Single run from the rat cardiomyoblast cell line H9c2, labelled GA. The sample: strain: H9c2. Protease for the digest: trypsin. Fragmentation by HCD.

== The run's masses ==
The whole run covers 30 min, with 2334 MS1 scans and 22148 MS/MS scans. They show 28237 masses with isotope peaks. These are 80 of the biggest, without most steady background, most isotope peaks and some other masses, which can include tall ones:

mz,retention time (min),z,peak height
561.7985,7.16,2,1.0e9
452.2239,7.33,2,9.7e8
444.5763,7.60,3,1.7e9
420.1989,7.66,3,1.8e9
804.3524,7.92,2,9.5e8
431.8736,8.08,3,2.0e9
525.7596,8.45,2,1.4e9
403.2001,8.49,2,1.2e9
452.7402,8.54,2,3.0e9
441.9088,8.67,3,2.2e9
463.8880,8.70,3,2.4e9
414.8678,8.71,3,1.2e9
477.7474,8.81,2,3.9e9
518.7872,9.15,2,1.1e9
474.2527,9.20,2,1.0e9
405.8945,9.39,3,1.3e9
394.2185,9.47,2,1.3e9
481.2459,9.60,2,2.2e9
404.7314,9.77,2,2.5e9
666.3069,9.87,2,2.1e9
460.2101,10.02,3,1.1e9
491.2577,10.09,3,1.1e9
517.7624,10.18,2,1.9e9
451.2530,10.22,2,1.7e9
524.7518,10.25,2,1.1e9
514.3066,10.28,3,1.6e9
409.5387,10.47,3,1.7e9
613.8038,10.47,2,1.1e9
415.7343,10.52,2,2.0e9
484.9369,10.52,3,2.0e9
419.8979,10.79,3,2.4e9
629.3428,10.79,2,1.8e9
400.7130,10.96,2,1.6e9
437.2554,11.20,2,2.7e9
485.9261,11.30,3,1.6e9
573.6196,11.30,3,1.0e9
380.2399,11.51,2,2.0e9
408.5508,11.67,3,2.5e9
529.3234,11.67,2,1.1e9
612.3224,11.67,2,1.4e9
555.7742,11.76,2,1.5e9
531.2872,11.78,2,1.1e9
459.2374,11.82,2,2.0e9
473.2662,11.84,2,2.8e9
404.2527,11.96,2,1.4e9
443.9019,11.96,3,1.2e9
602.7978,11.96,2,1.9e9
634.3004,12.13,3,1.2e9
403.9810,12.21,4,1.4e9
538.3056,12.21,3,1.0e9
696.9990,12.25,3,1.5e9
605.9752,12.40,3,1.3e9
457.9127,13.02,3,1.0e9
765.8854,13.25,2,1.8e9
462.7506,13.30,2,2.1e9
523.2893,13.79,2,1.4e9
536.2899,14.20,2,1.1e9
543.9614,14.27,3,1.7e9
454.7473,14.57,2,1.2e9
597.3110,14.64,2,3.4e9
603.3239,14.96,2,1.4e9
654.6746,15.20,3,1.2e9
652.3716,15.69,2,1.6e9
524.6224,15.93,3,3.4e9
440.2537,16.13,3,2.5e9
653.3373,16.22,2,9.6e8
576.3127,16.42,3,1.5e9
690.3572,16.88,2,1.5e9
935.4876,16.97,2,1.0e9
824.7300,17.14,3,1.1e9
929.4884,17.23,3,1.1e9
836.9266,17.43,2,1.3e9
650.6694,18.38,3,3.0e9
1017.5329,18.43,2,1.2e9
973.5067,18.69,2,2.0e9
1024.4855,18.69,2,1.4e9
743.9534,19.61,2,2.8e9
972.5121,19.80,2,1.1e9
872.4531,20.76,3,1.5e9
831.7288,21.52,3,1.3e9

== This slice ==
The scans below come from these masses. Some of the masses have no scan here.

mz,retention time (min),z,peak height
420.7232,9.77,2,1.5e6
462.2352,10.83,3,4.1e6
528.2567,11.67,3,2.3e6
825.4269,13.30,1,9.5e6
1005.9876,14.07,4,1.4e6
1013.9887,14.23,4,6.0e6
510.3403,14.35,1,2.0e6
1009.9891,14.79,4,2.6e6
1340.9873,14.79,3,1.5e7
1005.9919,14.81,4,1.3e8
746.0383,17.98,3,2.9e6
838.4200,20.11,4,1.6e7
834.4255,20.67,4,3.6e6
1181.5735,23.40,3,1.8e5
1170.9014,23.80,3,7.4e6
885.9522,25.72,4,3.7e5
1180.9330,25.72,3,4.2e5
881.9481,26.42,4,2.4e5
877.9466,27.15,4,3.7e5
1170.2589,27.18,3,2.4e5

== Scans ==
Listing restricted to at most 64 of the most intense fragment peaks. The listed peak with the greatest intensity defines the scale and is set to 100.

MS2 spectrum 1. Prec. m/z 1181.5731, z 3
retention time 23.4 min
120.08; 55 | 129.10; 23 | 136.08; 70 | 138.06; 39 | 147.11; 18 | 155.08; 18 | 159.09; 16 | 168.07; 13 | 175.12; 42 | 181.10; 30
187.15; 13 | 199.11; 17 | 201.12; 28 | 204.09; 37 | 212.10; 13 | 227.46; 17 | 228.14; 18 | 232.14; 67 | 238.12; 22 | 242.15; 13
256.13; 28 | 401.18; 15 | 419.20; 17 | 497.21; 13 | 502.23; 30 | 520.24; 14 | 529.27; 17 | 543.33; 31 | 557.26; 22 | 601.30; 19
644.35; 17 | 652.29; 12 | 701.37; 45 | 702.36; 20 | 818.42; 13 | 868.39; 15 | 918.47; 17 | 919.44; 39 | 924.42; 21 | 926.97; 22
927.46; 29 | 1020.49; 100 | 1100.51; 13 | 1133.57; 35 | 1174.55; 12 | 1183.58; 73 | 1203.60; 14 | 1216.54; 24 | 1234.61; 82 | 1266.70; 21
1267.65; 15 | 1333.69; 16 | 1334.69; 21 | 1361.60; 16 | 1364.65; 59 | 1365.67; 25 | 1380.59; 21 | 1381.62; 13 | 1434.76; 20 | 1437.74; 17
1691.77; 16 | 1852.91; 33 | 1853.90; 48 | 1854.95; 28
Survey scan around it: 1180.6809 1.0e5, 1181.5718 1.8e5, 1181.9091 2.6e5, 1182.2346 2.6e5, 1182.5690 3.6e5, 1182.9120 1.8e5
Ion assignments: y1 +R at 175.12 | y2 +G at 232.14 | y6 at 644.35 | y7 +G at 701.37 | y8 +W(diox) at 919.44 | y9 +T at 1020.49 | y10 +I at 1133.57 | y11 +T at 1234.61 | y12 +V at 1333.69 | y17 at 1852.91 | y17++ at 926.97 | b6 at 557.26 | b9 +YGF at 924.42 | y9-NH3++ at 502.23 | a2 at 201.12 | internal PG at 155.08 | internal PT-H2O at 181.10 | internal PT at 199.11 | internal NI at 228.14 | internal PGT-H2O at 238.12 | internal PGT at 256.13 | internal PGTYT at 520.24 | immonium F at 120.08 | immonium Y at 136.08 | immonium W at 159.09 | y12 iso1 at 1334.69
Possible identities: {"DLGDGVYGFEYYPTIPGTYTVTITW(diox)GGQNIGR": 0.40}

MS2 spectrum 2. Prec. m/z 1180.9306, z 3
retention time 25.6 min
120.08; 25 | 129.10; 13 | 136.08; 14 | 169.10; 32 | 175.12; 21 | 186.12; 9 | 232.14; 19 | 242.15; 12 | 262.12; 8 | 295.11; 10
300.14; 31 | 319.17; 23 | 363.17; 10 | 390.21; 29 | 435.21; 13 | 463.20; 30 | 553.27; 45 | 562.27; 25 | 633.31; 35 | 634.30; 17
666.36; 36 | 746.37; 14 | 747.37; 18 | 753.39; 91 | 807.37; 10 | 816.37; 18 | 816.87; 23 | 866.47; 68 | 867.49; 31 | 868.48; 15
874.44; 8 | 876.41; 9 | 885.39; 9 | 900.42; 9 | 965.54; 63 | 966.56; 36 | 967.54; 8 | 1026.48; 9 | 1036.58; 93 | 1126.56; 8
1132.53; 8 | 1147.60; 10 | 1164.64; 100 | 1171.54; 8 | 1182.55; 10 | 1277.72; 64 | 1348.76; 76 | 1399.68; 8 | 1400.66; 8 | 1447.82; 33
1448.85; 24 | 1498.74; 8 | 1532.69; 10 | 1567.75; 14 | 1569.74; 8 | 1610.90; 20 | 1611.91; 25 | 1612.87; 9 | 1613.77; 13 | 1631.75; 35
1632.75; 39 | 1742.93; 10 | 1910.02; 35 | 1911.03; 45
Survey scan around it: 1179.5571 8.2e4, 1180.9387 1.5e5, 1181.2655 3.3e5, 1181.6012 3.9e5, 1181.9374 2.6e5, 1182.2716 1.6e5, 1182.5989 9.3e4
Ion assignments: y1 +R at 175.12 | y2 +G at 232.14 | y3 +S at 319.17 | y4 +A at 390.21 | y5 +Y at 553.27 | y6 +L at 666.36 | y7 +S at 753.39 | y8 +L at 866.47 | y9 +V at 965.54 | y10 +A at 1036.58 | y11 +Q at 1164.64 | y12 +I at 1277.72 | y13 +A at 1348.76 | y14 +V at 1447.82 | y15 +Y at 1610.90 | y18 +PAM at 1910.02 | b6 at 747.37 | b12 at 1532.69 | b13 +V at 1631.75 | b13++ at 816.37 | b15++ +PA at 900.42 | b19++ at 1132.53 | y11-NH3 at 1147.60 | b7-H2O at 876.41 | b13-H2O++ at 807.37 | b27-NH3++ at 1567.75 | internal PA at 169.10 | internal QI at 242.15 | internal FN at 262.12 | internal M(ox)F at 295.11 | internal PAM at 300.14 | internal TFN at 363.17 | internal PAMY at 463.20 | internal PAMYV at 562.27 | internal PAMYVA at 633.31 | immonium F at 120.08 | immonium Y at 136.08 | b13++ iso1 at 816.87 | y15 iso1 at 1611.91 | b13 iso1 at 1632.75 | y18 iso1 at 1911.03
Possible identities: {"EKM(ox)TQIM(ox)FETFNVPAMYVAIQAVLSLYASGR": 0.98}

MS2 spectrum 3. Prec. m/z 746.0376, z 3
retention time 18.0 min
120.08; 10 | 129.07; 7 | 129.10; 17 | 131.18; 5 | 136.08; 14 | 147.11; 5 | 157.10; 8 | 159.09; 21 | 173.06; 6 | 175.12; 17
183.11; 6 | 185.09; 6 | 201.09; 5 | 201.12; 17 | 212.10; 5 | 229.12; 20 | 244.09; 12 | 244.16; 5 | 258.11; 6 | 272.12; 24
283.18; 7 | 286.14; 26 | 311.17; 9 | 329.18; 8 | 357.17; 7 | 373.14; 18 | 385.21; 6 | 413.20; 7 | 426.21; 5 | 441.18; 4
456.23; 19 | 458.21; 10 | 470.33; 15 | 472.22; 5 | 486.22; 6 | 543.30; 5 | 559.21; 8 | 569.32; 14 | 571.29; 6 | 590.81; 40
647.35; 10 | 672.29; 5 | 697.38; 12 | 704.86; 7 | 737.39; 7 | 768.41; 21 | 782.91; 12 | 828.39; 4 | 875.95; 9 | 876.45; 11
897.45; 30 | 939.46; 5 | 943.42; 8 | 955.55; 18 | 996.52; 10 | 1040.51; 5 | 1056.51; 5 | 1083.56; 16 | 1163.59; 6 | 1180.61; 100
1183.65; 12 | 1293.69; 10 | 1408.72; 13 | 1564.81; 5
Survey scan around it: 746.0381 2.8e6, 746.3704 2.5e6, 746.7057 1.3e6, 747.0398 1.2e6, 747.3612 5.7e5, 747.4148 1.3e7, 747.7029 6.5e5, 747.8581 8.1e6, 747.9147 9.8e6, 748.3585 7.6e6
Ion assignments: y1 +R at 175.12 | y4 +GSH at 456.23 | y5 +L at 569.32 | y6 +Q at 697.38 | y7 +A at 768.41 | y8 +E at 897.45 | y9 +V at 996.52 | y10 +S at 1083.56 | y11 +P at 1180.61 | y11++ at 590.81 | y12 +L at 1293.69 | y12++ at 647.35 | y13 +D at 1408.72 | y13++ at 704.86 | y15 +GV at 1564.81 | y15++ at 782.91 | y16++ +W at 875.95 | b2 +ID at 229.12 | b3 +G at 286.14 | b5 +AE at 486.22 | b8 +WGV at 828.39 | b9 +D at 943.42 | b10 +L at 1056.51 | y11-NH3 at 1163.59 | a2 at 201.12 | internal GA at 129.07 | internal GV-CO at 129.10 | internal GV at 157.10 | internal DG at 173.06 | internal PS at 185.09 | internal AE at 201.09 | internal GAE at 258.11 | internal GVD at 272.12 | internal DGAE at 373.14 | internal GVDL at 385.21 | internal DLPS at 413.20 | internal EWGV at 472.22 | immonium W at 159.09 | y16++ iso1 at 876.45
Possible identities: {"IDGAEWGVDLPSVEAQLGSHR": 0.50, "LDGAEWGVDLPSVEAQLGSHR": 0.50}

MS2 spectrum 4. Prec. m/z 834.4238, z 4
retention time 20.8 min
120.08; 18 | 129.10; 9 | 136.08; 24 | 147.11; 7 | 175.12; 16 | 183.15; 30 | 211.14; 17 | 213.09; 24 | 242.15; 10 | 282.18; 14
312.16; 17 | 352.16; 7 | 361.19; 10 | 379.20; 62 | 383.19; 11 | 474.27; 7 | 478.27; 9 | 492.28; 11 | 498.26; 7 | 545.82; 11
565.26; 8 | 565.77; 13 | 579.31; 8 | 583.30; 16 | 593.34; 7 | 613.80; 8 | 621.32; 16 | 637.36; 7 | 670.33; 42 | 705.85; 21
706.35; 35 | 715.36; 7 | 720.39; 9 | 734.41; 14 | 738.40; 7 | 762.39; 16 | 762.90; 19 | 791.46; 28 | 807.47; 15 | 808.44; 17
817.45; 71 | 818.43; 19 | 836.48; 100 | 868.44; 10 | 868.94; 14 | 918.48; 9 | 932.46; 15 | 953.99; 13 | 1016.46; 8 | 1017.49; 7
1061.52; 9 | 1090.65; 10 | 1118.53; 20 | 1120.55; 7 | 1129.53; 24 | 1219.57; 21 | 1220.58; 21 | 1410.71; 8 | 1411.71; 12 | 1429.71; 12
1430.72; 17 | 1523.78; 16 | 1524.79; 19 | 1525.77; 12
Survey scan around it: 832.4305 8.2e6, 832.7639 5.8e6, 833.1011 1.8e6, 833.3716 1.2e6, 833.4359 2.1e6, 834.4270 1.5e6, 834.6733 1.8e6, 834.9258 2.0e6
Ion assignments: y1 +R at 175.12 | y5 at 583.30 | y6 +S at 670.33 | y8 +VY at 932.46 | y9 +E at 1061.52 | y10 +G at 1118.53 | y11 +T at 1219.57 | y13 +PI at 1429.71 | y13++ at 715.36 | b10 at 1129.53 | b10++ at 565.26 | b11++ +P at 613.80 | b13 +LA at 1410.71 | b13++ at 705.85 | b14 +L at 1523.78 | b14++ at 762.39 | b16++ +PD at 868.44 | y13-H2O at 1411.71 | y13-H2O++ at 706.35 | y18-H2O++ at 953.99 | internal PLA at 282.18 | internal PDV at 312.16 | internal FGF at 352.16 | internal PDVA at 383.19 | internal PITGE at 498.26 | immonium F at 120.08 | immonium Y at 136.08 | b14++ iso1 at 762.90 | b16++ iso1 at 868.94 | y11 iso1 at 1220.58 | y13 iso1 at 1430.72 | b14 iso1 at 1524.79
Possible identities: {"TMTFHGHGFLPLALPDVAPITGEVYSGFGFR": 0.90}

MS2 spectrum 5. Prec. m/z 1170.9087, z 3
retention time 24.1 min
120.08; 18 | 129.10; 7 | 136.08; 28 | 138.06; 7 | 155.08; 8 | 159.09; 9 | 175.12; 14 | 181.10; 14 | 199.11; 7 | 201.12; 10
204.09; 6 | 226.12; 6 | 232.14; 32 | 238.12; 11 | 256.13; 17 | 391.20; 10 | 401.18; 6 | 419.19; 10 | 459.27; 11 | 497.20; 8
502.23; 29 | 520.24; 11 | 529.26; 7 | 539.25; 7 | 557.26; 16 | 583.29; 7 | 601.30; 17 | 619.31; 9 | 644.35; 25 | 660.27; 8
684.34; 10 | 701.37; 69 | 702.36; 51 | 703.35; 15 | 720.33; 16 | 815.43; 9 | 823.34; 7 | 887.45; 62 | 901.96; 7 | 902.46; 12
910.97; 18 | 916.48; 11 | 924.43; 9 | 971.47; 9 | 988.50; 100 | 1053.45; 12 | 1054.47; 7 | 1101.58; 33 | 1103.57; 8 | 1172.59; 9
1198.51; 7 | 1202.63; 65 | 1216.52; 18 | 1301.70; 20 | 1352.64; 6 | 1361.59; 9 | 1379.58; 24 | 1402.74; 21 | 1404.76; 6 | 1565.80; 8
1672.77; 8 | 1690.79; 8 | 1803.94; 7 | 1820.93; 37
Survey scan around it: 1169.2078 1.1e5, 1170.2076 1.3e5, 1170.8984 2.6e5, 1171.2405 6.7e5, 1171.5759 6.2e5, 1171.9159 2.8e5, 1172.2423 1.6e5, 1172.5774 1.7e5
Ion assignments: y1 +R at 175.12 | y2 +G at 232.14 | y4 +NI at 459.27 | y6 +GQ at 644.35 | y7 +G at 701.37 | y8 +W at 887.45 | y9 +T at 988.50 | y10 +I at 1101.58 | y11 +T at 1202.63 | y12 +V at 1301.70 | y13 +T at 1402.74 | y14 +Y at 1565.80 | y17 +PGT at 1820.93 | y17++ at 910.97 | b6 at 557.26 | b10 at 1053.45 | b11 +Y at 1216.52 | b12 +Y at 1379.58 | y7-NH3 at 684.34 | y9-NH3 at 971.47 | y17-H2O++ at 901.96 | y17-NH3++ at 902.46 | b6-H2O at 539.25 | b11-H2O at 1198.51 | b15-H2O at 1672.77 | a2 at 201.12 | a6 at 529.26 | internal PG at 155.08 | internal PT-H2O at 181.10 | internal PT at 199.11 | internal PGT-H2O at 238.12 | internal PGT at 256.13 | internal PGTY at 419.19 | internal YGFE at 497.20 | internal PGTYT at 520.24 | internal PGTYTV at 619.31 | immonium F at 120.08 | immonium Y at 136.08 | immonium W at 159.09
Possible identities: {"DLGDGVYGFEYYPTIPGTYTVTITWGGQNIGR": 0.90}

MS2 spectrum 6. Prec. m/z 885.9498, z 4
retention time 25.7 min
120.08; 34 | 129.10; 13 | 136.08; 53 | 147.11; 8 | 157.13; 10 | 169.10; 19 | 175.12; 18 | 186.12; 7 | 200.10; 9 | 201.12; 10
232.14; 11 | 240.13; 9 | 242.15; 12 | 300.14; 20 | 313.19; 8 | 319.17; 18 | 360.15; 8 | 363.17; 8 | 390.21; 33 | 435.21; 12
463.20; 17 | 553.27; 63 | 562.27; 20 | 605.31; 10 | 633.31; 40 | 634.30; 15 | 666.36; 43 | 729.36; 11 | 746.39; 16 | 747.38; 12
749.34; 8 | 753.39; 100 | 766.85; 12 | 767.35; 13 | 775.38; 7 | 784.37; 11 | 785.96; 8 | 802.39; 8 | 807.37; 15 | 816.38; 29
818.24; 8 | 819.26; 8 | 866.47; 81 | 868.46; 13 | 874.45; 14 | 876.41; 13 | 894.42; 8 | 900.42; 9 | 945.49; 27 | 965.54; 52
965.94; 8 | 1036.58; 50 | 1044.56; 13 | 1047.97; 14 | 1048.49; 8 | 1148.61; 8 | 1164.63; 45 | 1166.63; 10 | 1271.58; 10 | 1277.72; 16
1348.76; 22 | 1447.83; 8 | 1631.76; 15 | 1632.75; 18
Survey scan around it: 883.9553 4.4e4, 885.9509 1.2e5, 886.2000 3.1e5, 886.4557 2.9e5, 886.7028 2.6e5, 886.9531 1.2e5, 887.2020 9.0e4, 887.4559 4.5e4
Same neutral mass as scan 2, in a different charge state and at about the same time. The peaks in common include that scan's y7, y8, y9, y10, y11, y12, y13 and y14.
Ion assignments: y1 +R at 175.12 | y2 +G at 232.14 | y3 +S at 319.17 | y4 +A at 390.21 | y5 +Y at 553.27 | y6 +L at 666.36 | y7 +S at 753.39 | y8 +L at 866.47 | y9 +V at 965.54 | y10 +A at 1036.58 | y11 +Q at 1164.63 | y12 +I at 1277.72 | y13 +A at 1348.76 | y14 +V at 1447.83 | b6 at 747.38 | b10 at 1271.58 | b12++ +FN at 766.85 | b13 +V at 1631.76 | b13++ at 816.38 | b15++ +PA at 900.42 | b16++ +M at 965.94 | b2-H2O at 240.13 | b6-H2O at 729.36 | b13-H2O++ at 807.37 | internal PA at 169.10 | internal QA at 200.10 | internal LS at 201.12 | internal QI at 242.15 | internal PAM at 300.14 | internal AIQ at 313.19 | internal TFN at 363.17 | internal PAMYV at 562.27 | internal PAMYVA at 633.31 | immonium F at 120.08 | immonium Y at 136.08 | b12++ iso1 at 767.35 | b13 iso1 at 1632.75
Possible identities: {"EKM(ox)TQIM(ox)FETFNVPAMYVAIQAVLSLYASGR": 0.99}

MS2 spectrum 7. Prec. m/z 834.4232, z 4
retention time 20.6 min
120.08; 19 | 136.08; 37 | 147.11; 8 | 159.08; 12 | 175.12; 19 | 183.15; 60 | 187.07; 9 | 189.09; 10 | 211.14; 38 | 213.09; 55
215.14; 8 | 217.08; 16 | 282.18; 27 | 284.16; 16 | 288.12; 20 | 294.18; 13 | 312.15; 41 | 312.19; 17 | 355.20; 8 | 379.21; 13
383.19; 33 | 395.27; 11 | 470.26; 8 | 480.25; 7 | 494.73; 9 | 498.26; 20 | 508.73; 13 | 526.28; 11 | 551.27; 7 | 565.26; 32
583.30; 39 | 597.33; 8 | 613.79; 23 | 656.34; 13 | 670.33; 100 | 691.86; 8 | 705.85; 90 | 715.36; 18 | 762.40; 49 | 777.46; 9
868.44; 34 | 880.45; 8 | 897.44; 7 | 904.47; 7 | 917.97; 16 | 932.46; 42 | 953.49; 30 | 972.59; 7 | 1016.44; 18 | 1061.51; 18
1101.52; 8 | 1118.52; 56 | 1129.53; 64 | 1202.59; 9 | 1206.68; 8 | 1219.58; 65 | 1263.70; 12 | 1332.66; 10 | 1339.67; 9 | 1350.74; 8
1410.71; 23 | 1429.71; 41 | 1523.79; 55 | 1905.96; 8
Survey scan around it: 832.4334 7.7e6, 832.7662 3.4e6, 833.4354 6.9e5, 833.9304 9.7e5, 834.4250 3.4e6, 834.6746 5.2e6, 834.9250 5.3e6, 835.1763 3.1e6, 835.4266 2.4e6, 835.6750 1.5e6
Same precursor as scan 4 and at about the same time. Shared peaks include scan 4's y5, y6, y8, y9, y10, y11, y13 and y13++.
Ion assignments: y1 +R at 175.12 | y3 +GF at 379.21 | y4 +F at 526.28 | y5 +G at 583.30 | y6 +S at 670.33 | y8 +VY at 932.46 | y9 +E at 1061.51 | y10 +G at 1118.52 | y11 +T at 1219.58 | y12 +I at 1332.66 | y13 +P at 1429.71 | y13++ at 715.36 | b9 at 1016.44 | b9++ at 508.73 | b10 +L at 1129.53 | b10++ at 565.26 | b11++ +P at 613.79 | b12 +L at 1339.67 | b13 +A at 1410.71 | b13++ at 705.85 | b14 +L at 1523.79 | b14++ at 762.40 | b16++ +PD at 868.44 | b17++ +V at 917.97 | b18 +A at 1905.96 | b18++ at 953.49 | y17-H2O++ at 897.44 | internal TG at 159.08 | internal LP-CO at 183.15 | internal GE at 187.07 | internal LP at 211.14 | internal PD at 213.09 | internal IT at 215.14 | internal PLA at 282.18 | internal TGE at 288.12 | internal PIT-H2O at 294.18 | internal PDV at 312.15 | internal PIT at 312.19 | internal PDVA at 383.19 | internal LPLA at 395.27 | internal PDVAP at 480.25 | internal PITGE at 498.26 | internal PITGEV at 597.33 | immonium F at 120.08 | immonium Y at 136.08
Possible identities: {"TMTFHGHGFLPLALPDVAPITGEVYSGFGFR": 0.99}

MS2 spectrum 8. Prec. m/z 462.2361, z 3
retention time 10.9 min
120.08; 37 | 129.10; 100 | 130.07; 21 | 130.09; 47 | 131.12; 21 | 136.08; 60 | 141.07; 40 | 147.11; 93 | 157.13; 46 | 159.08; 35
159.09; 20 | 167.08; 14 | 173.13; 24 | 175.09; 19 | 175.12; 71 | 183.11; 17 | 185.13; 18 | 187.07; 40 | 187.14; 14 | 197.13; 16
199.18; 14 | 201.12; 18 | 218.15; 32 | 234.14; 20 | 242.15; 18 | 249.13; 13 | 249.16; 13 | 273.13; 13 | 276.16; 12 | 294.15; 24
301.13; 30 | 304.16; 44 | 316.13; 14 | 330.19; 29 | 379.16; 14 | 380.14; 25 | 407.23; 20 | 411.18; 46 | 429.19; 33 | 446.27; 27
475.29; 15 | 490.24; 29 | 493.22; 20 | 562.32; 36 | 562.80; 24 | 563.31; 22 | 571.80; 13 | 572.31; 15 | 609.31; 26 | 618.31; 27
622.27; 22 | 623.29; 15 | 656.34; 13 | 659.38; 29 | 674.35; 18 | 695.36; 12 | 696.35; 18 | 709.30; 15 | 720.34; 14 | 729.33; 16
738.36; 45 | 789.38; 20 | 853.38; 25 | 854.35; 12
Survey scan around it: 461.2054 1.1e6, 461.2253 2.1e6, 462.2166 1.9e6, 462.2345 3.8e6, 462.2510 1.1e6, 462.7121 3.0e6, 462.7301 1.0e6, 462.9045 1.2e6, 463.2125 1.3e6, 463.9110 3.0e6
Ion assignments: y1 +K at 147.11 | y2 +S at 234.14 | y4 +LQ at 475.29 | y5 +S at 562.32 | y6 +P at 659.38 | y6++ at 330.19 | y10++ at 563.31 | y1-H2O at 129.10 | y1-NH3 at 130.09 | b3-H2O at 379.16 | b3-NH3 at 380.14 | b4-NH3 at 493.22 | b5-NH3 at 622.27 | b6-NH3 at 709.30
Possible identities: {"QMHLESPSLQSK": 0.99}

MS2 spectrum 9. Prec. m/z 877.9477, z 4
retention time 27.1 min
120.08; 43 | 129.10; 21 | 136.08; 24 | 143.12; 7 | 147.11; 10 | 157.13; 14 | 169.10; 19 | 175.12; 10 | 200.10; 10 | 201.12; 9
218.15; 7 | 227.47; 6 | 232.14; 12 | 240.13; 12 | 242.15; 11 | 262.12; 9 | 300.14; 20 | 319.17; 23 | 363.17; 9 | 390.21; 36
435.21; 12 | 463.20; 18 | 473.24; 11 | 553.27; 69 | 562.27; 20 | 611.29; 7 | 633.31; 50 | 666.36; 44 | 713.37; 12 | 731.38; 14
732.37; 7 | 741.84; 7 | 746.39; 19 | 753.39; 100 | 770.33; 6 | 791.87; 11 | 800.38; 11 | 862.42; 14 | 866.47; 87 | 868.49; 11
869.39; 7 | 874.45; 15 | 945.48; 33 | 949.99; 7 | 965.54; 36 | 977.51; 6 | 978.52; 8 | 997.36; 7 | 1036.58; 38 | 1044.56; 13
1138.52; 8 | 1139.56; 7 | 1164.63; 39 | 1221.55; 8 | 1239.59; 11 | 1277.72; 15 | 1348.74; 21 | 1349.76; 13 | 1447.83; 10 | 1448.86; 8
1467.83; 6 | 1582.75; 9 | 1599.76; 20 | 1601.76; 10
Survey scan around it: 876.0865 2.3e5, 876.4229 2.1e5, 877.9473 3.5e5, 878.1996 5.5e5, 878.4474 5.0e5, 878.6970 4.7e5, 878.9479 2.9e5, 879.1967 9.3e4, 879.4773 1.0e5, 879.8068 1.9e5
Compared with scan 2, this peptide measures about 32.01 Da lighter. Shared peaks include that scan's y6, y7, y8, y9, y10, y11, y12 and y14. Shifted by that mass, divided by the ion's charge: that scan's b13 to 1599.76, b13++ to 800.38.
Ion assignments: y1 +R at 175.12 | y2 +G at 232.14 | y3 +S at 319.17 | y4 +A at 390.21 | y5 +Y at 553.27 | y6 +L at 666.36 | y7 +S at 753.39 | y8 +L at 866.47 | y9 +V at 965.54 | y10 +A at 1036.58 | y11 +Q at 1164.63 | y12 +I at 1277.72 | y14 +VA at 1447.83 | b6 at 731.38 | b7 +M at 862.42 | b9 +FE at 1138.52 | b10 +T at 1239.59 | b13 +FNV at 1599.76 | b13++ at 800.38 | b2-H2O at 240.13 | b6-H2O at 713.37 | b10-H2O at 1221.55 | b10-H2O++ at 611.29 | b12-H2O++ at 741.84 | b13-NH3 at 1582.75 | b13-NH3++ at 791.87 | internal PA at 169.10 | internal QA at 200.10 | internal LS at 201.12 | internal QI at 242.15 | internal FN at 262.12 | internal PAM at 300.14 | internal TFN at 363.17 | internal PAMY at 463.20 | internal PAMYV at 562.27 | internal PAMYVA at 633.31 | immonium F at 120.08 | immonium Y at 136.08
Possible identities: {"EKMTQIMFETFNVPAMYVAIQAVLSLYASGR": 0.99}

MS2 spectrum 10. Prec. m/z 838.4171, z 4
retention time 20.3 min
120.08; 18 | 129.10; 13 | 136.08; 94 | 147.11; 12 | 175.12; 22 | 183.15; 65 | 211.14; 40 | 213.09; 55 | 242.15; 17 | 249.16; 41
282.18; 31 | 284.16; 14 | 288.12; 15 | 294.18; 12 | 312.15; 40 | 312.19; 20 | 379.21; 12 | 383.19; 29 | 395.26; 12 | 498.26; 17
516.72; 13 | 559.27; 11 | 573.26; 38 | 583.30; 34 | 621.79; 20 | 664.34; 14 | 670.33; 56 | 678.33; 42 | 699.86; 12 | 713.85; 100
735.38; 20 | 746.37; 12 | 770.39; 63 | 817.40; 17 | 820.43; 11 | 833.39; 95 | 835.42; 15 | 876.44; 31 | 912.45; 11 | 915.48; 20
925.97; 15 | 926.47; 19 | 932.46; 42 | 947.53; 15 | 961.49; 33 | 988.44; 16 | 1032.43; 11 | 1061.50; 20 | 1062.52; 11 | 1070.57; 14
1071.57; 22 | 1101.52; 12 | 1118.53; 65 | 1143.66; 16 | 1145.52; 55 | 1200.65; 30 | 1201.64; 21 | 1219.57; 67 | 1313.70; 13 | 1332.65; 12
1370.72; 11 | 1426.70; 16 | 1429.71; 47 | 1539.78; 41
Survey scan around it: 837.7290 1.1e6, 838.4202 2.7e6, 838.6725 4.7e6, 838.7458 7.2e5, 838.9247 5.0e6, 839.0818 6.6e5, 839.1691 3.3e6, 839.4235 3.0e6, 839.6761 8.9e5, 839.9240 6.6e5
Against scan 4, the neutral mass is about 15.97 Da heavier. Recurring here: that scan's y1, y5, y6, y8, y9, y10, y11 and y13. Moved by the same mass, divided by the ion's charge: that scan's b10 to 1145.52, b10++ to 573.26, b11++ to 621.79, b13 to 1426.70, b13++ to 713.85.
Ion assignments: y1 +R at 175.12 | y3 +GF at 379.21 | y5 +GF at 583.30 | y6 +S at 670.33 | y7 +Y at 833.39 | y8 +V at 932.46 | y9 +E at 1061.50 | y10 +G at 1118.53 | y11 +T at 1219.57 | y12 +I at 1332.65 | y13 +P at 1429.71 | b9 at 1032.43 | b9++ at 516.72 | b10 +L at 1145.52 | b10++ at 573.26 | b11++ +P at 621.79 | b12++ +L at 678.33 | b13 +A at 1426.70 | b13++ at 713.85 | b14 +L at 1539.78 | b14++ at 770.39 | b16++ +PD at 876.44 | b17++ +V at 925.97 | b18++ +A at 961.49 | internal LP-CO at 183.15 | internal LP at 211.14 | internal PD at 213.09 | internal PLA at 282.18 | internal TGE at 288.12 | internal PIT-H2O at 294.18 | internal PDV at 312.15 | internal PIT at 312.19 | internal PDVA at 383.19 | internal LPLA at 395.26 | internal PITGE at 498.26 | immonium F at 120.08 | immonium Y at 136.08 | b17++ iso1 at 926.47
Possible identities: {"TM(ox)TFHGHGFLPLALPDVAPITGEVYSGFGFR": 0.90}

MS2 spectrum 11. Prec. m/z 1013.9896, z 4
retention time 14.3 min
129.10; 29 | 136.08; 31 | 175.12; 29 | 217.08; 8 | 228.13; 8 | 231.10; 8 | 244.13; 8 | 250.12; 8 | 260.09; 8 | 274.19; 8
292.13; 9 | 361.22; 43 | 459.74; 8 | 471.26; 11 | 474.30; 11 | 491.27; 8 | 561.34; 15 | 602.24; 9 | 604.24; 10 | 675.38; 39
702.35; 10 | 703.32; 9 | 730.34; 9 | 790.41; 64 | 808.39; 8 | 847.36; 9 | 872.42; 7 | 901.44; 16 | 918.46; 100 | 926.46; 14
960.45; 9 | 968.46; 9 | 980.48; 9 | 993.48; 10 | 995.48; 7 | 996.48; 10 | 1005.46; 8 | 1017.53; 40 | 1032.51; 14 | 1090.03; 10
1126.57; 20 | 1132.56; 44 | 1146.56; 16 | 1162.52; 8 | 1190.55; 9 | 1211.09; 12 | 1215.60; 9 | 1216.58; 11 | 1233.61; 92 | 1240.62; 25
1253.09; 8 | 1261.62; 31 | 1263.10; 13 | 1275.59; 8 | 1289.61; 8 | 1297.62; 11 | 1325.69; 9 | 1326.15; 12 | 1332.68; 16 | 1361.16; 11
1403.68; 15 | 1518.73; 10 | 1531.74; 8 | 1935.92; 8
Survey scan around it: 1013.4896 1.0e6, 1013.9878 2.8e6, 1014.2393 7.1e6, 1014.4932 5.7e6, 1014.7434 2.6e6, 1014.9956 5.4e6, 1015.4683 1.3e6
Ion assignments: y1 +R at 175.12 | y2 +V at 274.19 | y3 +S at 361.22 | y4 +I at 474.30 | y5 +S at 561.34 | y6 +N at 675.38 | y7 +D at 790.41 | y8 +Q at 918.46 | y8++ at 459.74 | y9 +V at 1017.53 | y10 +D at 1132.56 | y11 +T at 1233.61 | y12 +V at 1332.68 | y17 at 1935.92 | y17++ at 968.46 | y18++ +K at 1032.51 | y19++ +D at 1090.03 | y20++ +I at 1146.56 | y21++ +E at 1211.09 | b3 +GDS at 260.09 | b7 at 602.24 | b8 +K at 730.34 | b10 +PV at 926.46 | b12 +SI at 1126.57 | b13 +N at 1240.62 | b14 +Y at 1403.68 | b14++ at 702.35 | b15 +Q at 1531.74 | b19++ at 995.48 | b23++ at 1215.60 | y8-NH3 at 901.44 | y11-NH3 at 1216.58 | y22-NH3++ at 1253.09 | b16-NH3++ at 808.39 | b17-H2O++ at 872.42 | internal TD at 217.08 | internal IN at 228.13 | internal TE at 231.10 | internal DK at 244.13 | internal YQ at 292.13 | internal PASSK at 471.26 | internal PSQM(diox)Q at 604.24 | immonium Y at 136.08
Possible identities: {"GDSPASSKPVSINYQTEIDKPSQM(diox)QVTDVQDNSISVR": 0.80}

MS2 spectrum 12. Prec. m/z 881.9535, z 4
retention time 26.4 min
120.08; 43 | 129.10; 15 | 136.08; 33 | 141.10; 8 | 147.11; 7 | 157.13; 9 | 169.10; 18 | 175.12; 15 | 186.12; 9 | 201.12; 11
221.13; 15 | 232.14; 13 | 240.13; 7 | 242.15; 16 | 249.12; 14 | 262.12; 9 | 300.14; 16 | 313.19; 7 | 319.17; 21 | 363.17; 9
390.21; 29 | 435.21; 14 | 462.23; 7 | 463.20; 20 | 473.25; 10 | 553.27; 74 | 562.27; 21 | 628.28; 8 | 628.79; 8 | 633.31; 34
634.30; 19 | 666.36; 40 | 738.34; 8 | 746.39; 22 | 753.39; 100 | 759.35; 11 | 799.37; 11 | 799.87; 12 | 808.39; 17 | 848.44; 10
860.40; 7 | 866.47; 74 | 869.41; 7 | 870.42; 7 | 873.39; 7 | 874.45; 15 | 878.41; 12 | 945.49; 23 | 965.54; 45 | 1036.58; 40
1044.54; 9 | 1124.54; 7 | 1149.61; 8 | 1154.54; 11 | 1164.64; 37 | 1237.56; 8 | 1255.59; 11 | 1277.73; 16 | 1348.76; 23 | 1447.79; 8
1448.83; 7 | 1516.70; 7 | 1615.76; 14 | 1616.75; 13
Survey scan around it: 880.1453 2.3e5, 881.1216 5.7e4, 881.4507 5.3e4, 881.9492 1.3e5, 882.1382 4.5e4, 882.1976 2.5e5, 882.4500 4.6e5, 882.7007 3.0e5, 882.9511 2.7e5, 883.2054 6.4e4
Ion assignments: y1 +R at 175.12 | y2 +G at 232.14 | y3 +S at 319.17 | y4 +A at 390.21 | y5 +Y at 553.27 | y6 +L at 666.36 | y7 +S at 753.39 | y8 +L at 866.47 | y9 +V at 965.54 | y10 +A at 1036.58 | y11 +Q at 1164.64 | y12 +I at 1277.73 | y13 +A at 1348.76 | b7 at 878.41 | b9 +FE at 1154.54 | b10 +T at 1255.59 | b10++ at 628.28 | b12 +FN at 1516.70 | b13 +V at 1615.76 | b13++ at 808.39 | b19++ at 1124.54 | b2-H2O at 240.13 | b7-H2O at 860.40 | b10-H2O at 1237.56 | b13-H2O++ at 799.37 | b13-NH3++ at 799.87 | internal PA-CO at 141.10 | internal PA at 169.10 | internal LS at 201.12 | internal TF-CO at 221.13 | internal QI at 242.15 | internal TF at 249.12 | internal FN at 262.12 | internal PAM at 300.14 | internal AIQ at 313.19 | internal TFN at 363.17 | internal TFNV at 462.23 | internal PAMY at 463.20 | internal PAMYV at 562.27 | internal PAMYVA at 633.31 | immonium F at 120.08 | immonium Y at 136.08
Possible identities: {"EKM(ox)TQIMFETFNVPAMYVAIQAVLSLYASGR": 0.45, "EKMTQIM(ox)FETFNVPAMYVAIQAVLSLYASGR": 0.45}

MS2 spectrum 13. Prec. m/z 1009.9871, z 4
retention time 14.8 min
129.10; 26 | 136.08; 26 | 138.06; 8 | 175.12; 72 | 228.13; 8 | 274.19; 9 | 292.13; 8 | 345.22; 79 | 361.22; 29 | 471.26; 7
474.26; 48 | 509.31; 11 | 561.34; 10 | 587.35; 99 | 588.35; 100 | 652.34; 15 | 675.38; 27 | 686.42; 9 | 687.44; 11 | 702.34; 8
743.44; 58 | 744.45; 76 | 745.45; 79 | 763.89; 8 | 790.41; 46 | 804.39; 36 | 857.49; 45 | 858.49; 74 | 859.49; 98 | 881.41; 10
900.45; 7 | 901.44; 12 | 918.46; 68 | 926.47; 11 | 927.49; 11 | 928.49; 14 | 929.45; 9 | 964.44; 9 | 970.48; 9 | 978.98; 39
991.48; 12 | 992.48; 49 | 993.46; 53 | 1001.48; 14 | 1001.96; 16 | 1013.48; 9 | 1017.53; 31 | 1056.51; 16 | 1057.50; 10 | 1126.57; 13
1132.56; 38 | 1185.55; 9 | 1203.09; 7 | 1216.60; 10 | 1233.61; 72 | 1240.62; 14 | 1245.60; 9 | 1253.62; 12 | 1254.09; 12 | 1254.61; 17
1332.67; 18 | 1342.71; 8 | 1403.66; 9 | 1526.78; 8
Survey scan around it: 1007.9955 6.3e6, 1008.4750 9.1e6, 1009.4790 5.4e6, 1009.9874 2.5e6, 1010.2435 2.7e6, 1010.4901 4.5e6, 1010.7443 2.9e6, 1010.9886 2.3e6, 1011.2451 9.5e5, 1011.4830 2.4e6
Ion assignments: y1 +R at 175.12 | y2 +V at 274.19 | y3 +S at 361.22 | y5 +SI at 561.34 | y6 +N at 675.38 | y7 +D at 790.41 | y8 +Q at 918.46 | y9 +V at 1017.53 | y10 +D at 1132.56 | y11 +T at 1233.61 | y12 +V at 1332.67 | y14++ +M(ox)Q at 804.39 | y21++ at 1203.09 | y22++ +T at 1253.62 | b10 at 926.47 | b11 +S at 1013.48 | b12 +I at 1126.57 | b13 +N at 1240.62 | b14 +Y at 1403.66 | b14++ at 702.34 | b17++ +QTE at 881.41 | y8-H2O at 900.45 | y8-NH3 at 901.44 | y11-NH3 at 1216.60 | b18-NH3++ at 929.45 | internal PASSK at 471.26 | immonium Y at 136.08
Possible identities: {"GDSPASSKPVSINYQTEIDKPSQM(ox)QVTDVQDNSISVR": 0.99}

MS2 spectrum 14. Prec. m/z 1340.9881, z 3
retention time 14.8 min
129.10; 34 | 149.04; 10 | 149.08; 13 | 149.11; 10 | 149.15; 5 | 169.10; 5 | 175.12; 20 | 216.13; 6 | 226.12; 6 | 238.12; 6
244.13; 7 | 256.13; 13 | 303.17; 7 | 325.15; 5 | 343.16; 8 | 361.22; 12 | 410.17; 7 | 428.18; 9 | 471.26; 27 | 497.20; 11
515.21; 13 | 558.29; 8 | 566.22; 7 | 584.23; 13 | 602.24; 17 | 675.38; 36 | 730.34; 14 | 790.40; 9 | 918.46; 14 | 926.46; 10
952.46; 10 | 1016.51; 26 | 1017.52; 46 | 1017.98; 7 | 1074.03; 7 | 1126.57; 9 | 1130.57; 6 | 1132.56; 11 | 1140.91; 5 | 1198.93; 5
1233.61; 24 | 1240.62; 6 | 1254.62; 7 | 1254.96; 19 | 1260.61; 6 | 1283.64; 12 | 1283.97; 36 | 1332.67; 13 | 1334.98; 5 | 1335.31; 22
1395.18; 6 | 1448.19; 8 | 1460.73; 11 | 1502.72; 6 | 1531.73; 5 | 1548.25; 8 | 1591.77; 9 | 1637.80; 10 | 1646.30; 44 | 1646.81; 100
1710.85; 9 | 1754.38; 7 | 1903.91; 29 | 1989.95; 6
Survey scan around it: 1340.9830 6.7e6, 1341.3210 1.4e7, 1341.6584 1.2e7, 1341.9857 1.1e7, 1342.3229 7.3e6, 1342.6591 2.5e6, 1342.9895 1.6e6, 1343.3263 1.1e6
Compared with scan 13, this peptide measures about 15.98 Da lighter. Recurring here: scan 13's y3, y6, y7, y8, y9, y10, y11 and y12.
Ion assignments: y1 +R at 175.12 | y3 +SV at 361.22 | y6 +NSI at 675.38 | y7 +D at 790.40 | y8 +Q at 918.46 | y9 +V at 1017.52 | y10 +D at 1132.56 | y11 +T at 1233.61 | y12 +V at 1332.67 | y13 +Q at 1460.73 | y14 +M at 1591.77 | y17 +PSQ at 1903.91 | y17++ at 952.46 | y18++ +K at 1016.51 | y19++ +D at 1074.03 | y20++ +I at 1130.57 | y25++ at 1448.19 | y27++ +SI at 1548.25 | y29++ +PV at 1646.30 | y34+++ at 1254.62 | y35+++ +S at 1283.64 | b5 at 428.18 | b6 +S at 515.21 | b7 +S at 602.24 | b8 +K at 730.34 | b10 +PV at 926.46 | b12 +SI at 1126.57 | b13 +N at 1240.62 | b15 +YQ at 1531.73 | b19 at 1989.95 | b28++ at 1502.72 | y29-NH3++ at 1637.80 | b5-H2O at 410.17 | b6-H2O at 497.20 | b7-H2O at 584.23 | parent-H2O+++ at 1334.98 | parent-NH3+++ at 1335.31 | internal PA at 169.10 | internal SK at 216.13 | internal SPA-H2O at 238.12 | internal DK at 244.13 | internal SPA at 256.13 | internal SSK at 303.17 | internal DVQ at 343.16 | internal PASSK at 471.26 | y34+++ iso1 at 1254.96 | y35+++ iso1 at 1283.97 | y29++ iso1 at 1646.81
Possible identities: {"GDSPASSKPVSINYQTEIDKPSQMQVTDVQDNSISVR": 0.99}

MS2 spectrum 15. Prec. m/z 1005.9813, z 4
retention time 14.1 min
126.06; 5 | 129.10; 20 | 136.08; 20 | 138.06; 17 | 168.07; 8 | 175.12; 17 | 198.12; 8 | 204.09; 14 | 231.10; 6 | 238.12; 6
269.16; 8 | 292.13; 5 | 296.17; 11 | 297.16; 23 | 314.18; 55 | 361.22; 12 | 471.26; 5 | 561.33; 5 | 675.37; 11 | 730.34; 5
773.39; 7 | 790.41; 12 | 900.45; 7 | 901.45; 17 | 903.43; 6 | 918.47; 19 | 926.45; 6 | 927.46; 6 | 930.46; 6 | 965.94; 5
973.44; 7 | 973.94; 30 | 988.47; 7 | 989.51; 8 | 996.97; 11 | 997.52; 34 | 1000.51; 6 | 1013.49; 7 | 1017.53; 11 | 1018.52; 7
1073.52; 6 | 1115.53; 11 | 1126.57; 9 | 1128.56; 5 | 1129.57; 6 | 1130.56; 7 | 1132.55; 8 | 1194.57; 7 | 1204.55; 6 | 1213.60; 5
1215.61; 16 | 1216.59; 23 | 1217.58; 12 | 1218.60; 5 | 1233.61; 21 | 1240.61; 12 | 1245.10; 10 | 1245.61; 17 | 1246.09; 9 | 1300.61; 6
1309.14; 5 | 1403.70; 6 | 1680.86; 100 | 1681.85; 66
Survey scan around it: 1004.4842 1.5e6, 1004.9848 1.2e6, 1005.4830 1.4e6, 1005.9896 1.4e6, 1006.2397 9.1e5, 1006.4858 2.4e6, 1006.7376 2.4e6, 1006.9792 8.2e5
The same neutral mass as scan 14, at another charge. Shared peaks include scan 14's y3, y6, y7, y8, y9, y10, y11 and y20++.
Ion assignments: y1 +R at 175.12 | y3 +SV at 361.22 | y5 +SI at 561.33 | y6 +N at 675.37 | y7 +D at 790.41 | y8 +Q at 918.47 | y9 +V at 1017.53 | y10 +D at 1132.55 | y11 +T at 1233.61 | y20++ at 1130.56 | y22++ +TE at 1245.61 | b8 at 730.34 | b10 +PV at 926.45 | b11 +S at 1013.49 | b12 +I at 1126.57 | b13 +N at 1240.61 | b14 +Y at 1403.70 | b23++ at 1215.61 | y7-NH3 at 773.39 | y8-H2O at 900.45 | y8-NH3 at 901.45 | y9-NH3 at 1000.51 | y10-NH3 at 1115.53 | y11-NH3 at 1216.59 | y23-H2O++ at 1300.61 | internal PASSK at 471.26 | immonium Y at 136.08 | b10 iso1 at 927.46
Possible identities: {"GDSPASSKPVSINYQTEIDKPSQMQVTDVQDNSISVR": 0.90}

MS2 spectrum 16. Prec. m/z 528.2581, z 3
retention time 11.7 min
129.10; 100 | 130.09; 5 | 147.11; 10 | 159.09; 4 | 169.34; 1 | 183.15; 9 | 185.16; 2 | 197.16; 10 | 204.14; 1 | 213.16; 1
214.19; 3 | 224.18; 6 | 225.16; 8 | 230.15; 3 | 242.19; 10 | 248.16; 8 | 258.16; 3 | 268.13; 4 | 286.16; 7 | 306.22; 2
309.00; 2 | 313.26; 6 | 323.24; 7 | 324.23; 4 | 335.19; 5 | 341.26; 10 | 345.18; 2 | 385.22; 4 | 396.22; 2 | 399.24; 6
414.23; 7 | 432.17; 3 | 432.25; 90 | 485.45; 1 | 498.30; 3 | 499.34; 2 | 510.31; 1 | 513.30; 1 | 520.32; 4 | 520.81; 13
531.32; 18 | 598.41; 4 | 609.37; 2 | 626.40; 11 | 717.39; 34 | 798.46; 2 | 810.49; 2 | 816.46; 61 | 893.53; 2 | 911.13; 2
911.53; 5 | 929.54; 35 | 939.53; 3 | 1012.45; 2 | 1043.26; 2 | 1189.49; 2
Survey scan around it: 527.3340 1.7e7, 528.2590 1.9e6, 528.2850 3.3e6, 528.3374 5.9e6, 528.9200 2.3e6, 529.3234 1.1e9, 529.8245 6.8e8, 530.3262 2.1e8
Ion assignments: none made
Possible identities: unidentified

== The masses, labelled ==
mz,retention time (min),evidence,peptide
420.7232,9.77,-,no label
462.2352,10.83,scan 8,QMHLESPSLQSK
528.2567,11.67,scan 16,no label
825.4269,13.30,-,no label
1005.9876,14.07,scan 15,GDSPASSKPVSINYQTEIDKPSQMQVTDVQDNSISVR
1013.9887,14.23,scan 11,GDSPASSKPVSINYQTEIDKPSQM(diox)QVTDVQDNSISVR (uncertain)
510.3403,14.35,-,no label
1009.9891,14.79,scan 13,GDSPASSKPVSINYQTEIDKPSQM(ox)QVTDVQDNSISVR
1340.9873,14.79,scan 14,GDSPASSKPVSINYQTEIDKPSQMQVTDVQDNSISVR
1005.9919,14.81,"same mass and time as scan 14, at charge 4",GDSPASSKPVSINYQTEIDKPSQMQVTDVQDNSISVR
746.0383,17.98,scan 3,IDGAEWGVDLPSVEAQLGSHR (I or L uncertain)
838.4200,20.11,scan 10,TM(ox)TFHGHGFLPLALPDVAPITGEVYSGFGFR
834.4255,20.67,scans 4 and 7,TMTFHGHGFLPLALPDVAPITGEVYSGFGFR
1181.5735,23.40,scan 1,DLGDGVYGFEYYPTIPGTYTVTITW(diox)GGQNIGR (only a guess)
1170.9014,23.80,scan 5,DLGDGVYGFEYYPTIPGTYTVTITWGGQNIGR
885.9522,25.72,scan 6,EKM(ox)TQIM(ox)FETFNVPAMYVAIQAVLSLYASGR
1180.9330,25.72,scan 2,EKM(ox)TQIM(ox)FETFNVPAMYVAIQAVLSLYASGR
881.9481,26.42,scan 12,EKM(ox)TQIMFETFNVPAMYVAIQAVLSLYASGR (site uncertain)
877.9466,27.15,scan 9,EKMTQIMFETFNVPAMYVAIQAVLSLYASGR
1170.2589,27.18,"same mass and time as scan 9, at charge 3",EKMTQIMFETFNVPAMYVAIQAVLSLYASGR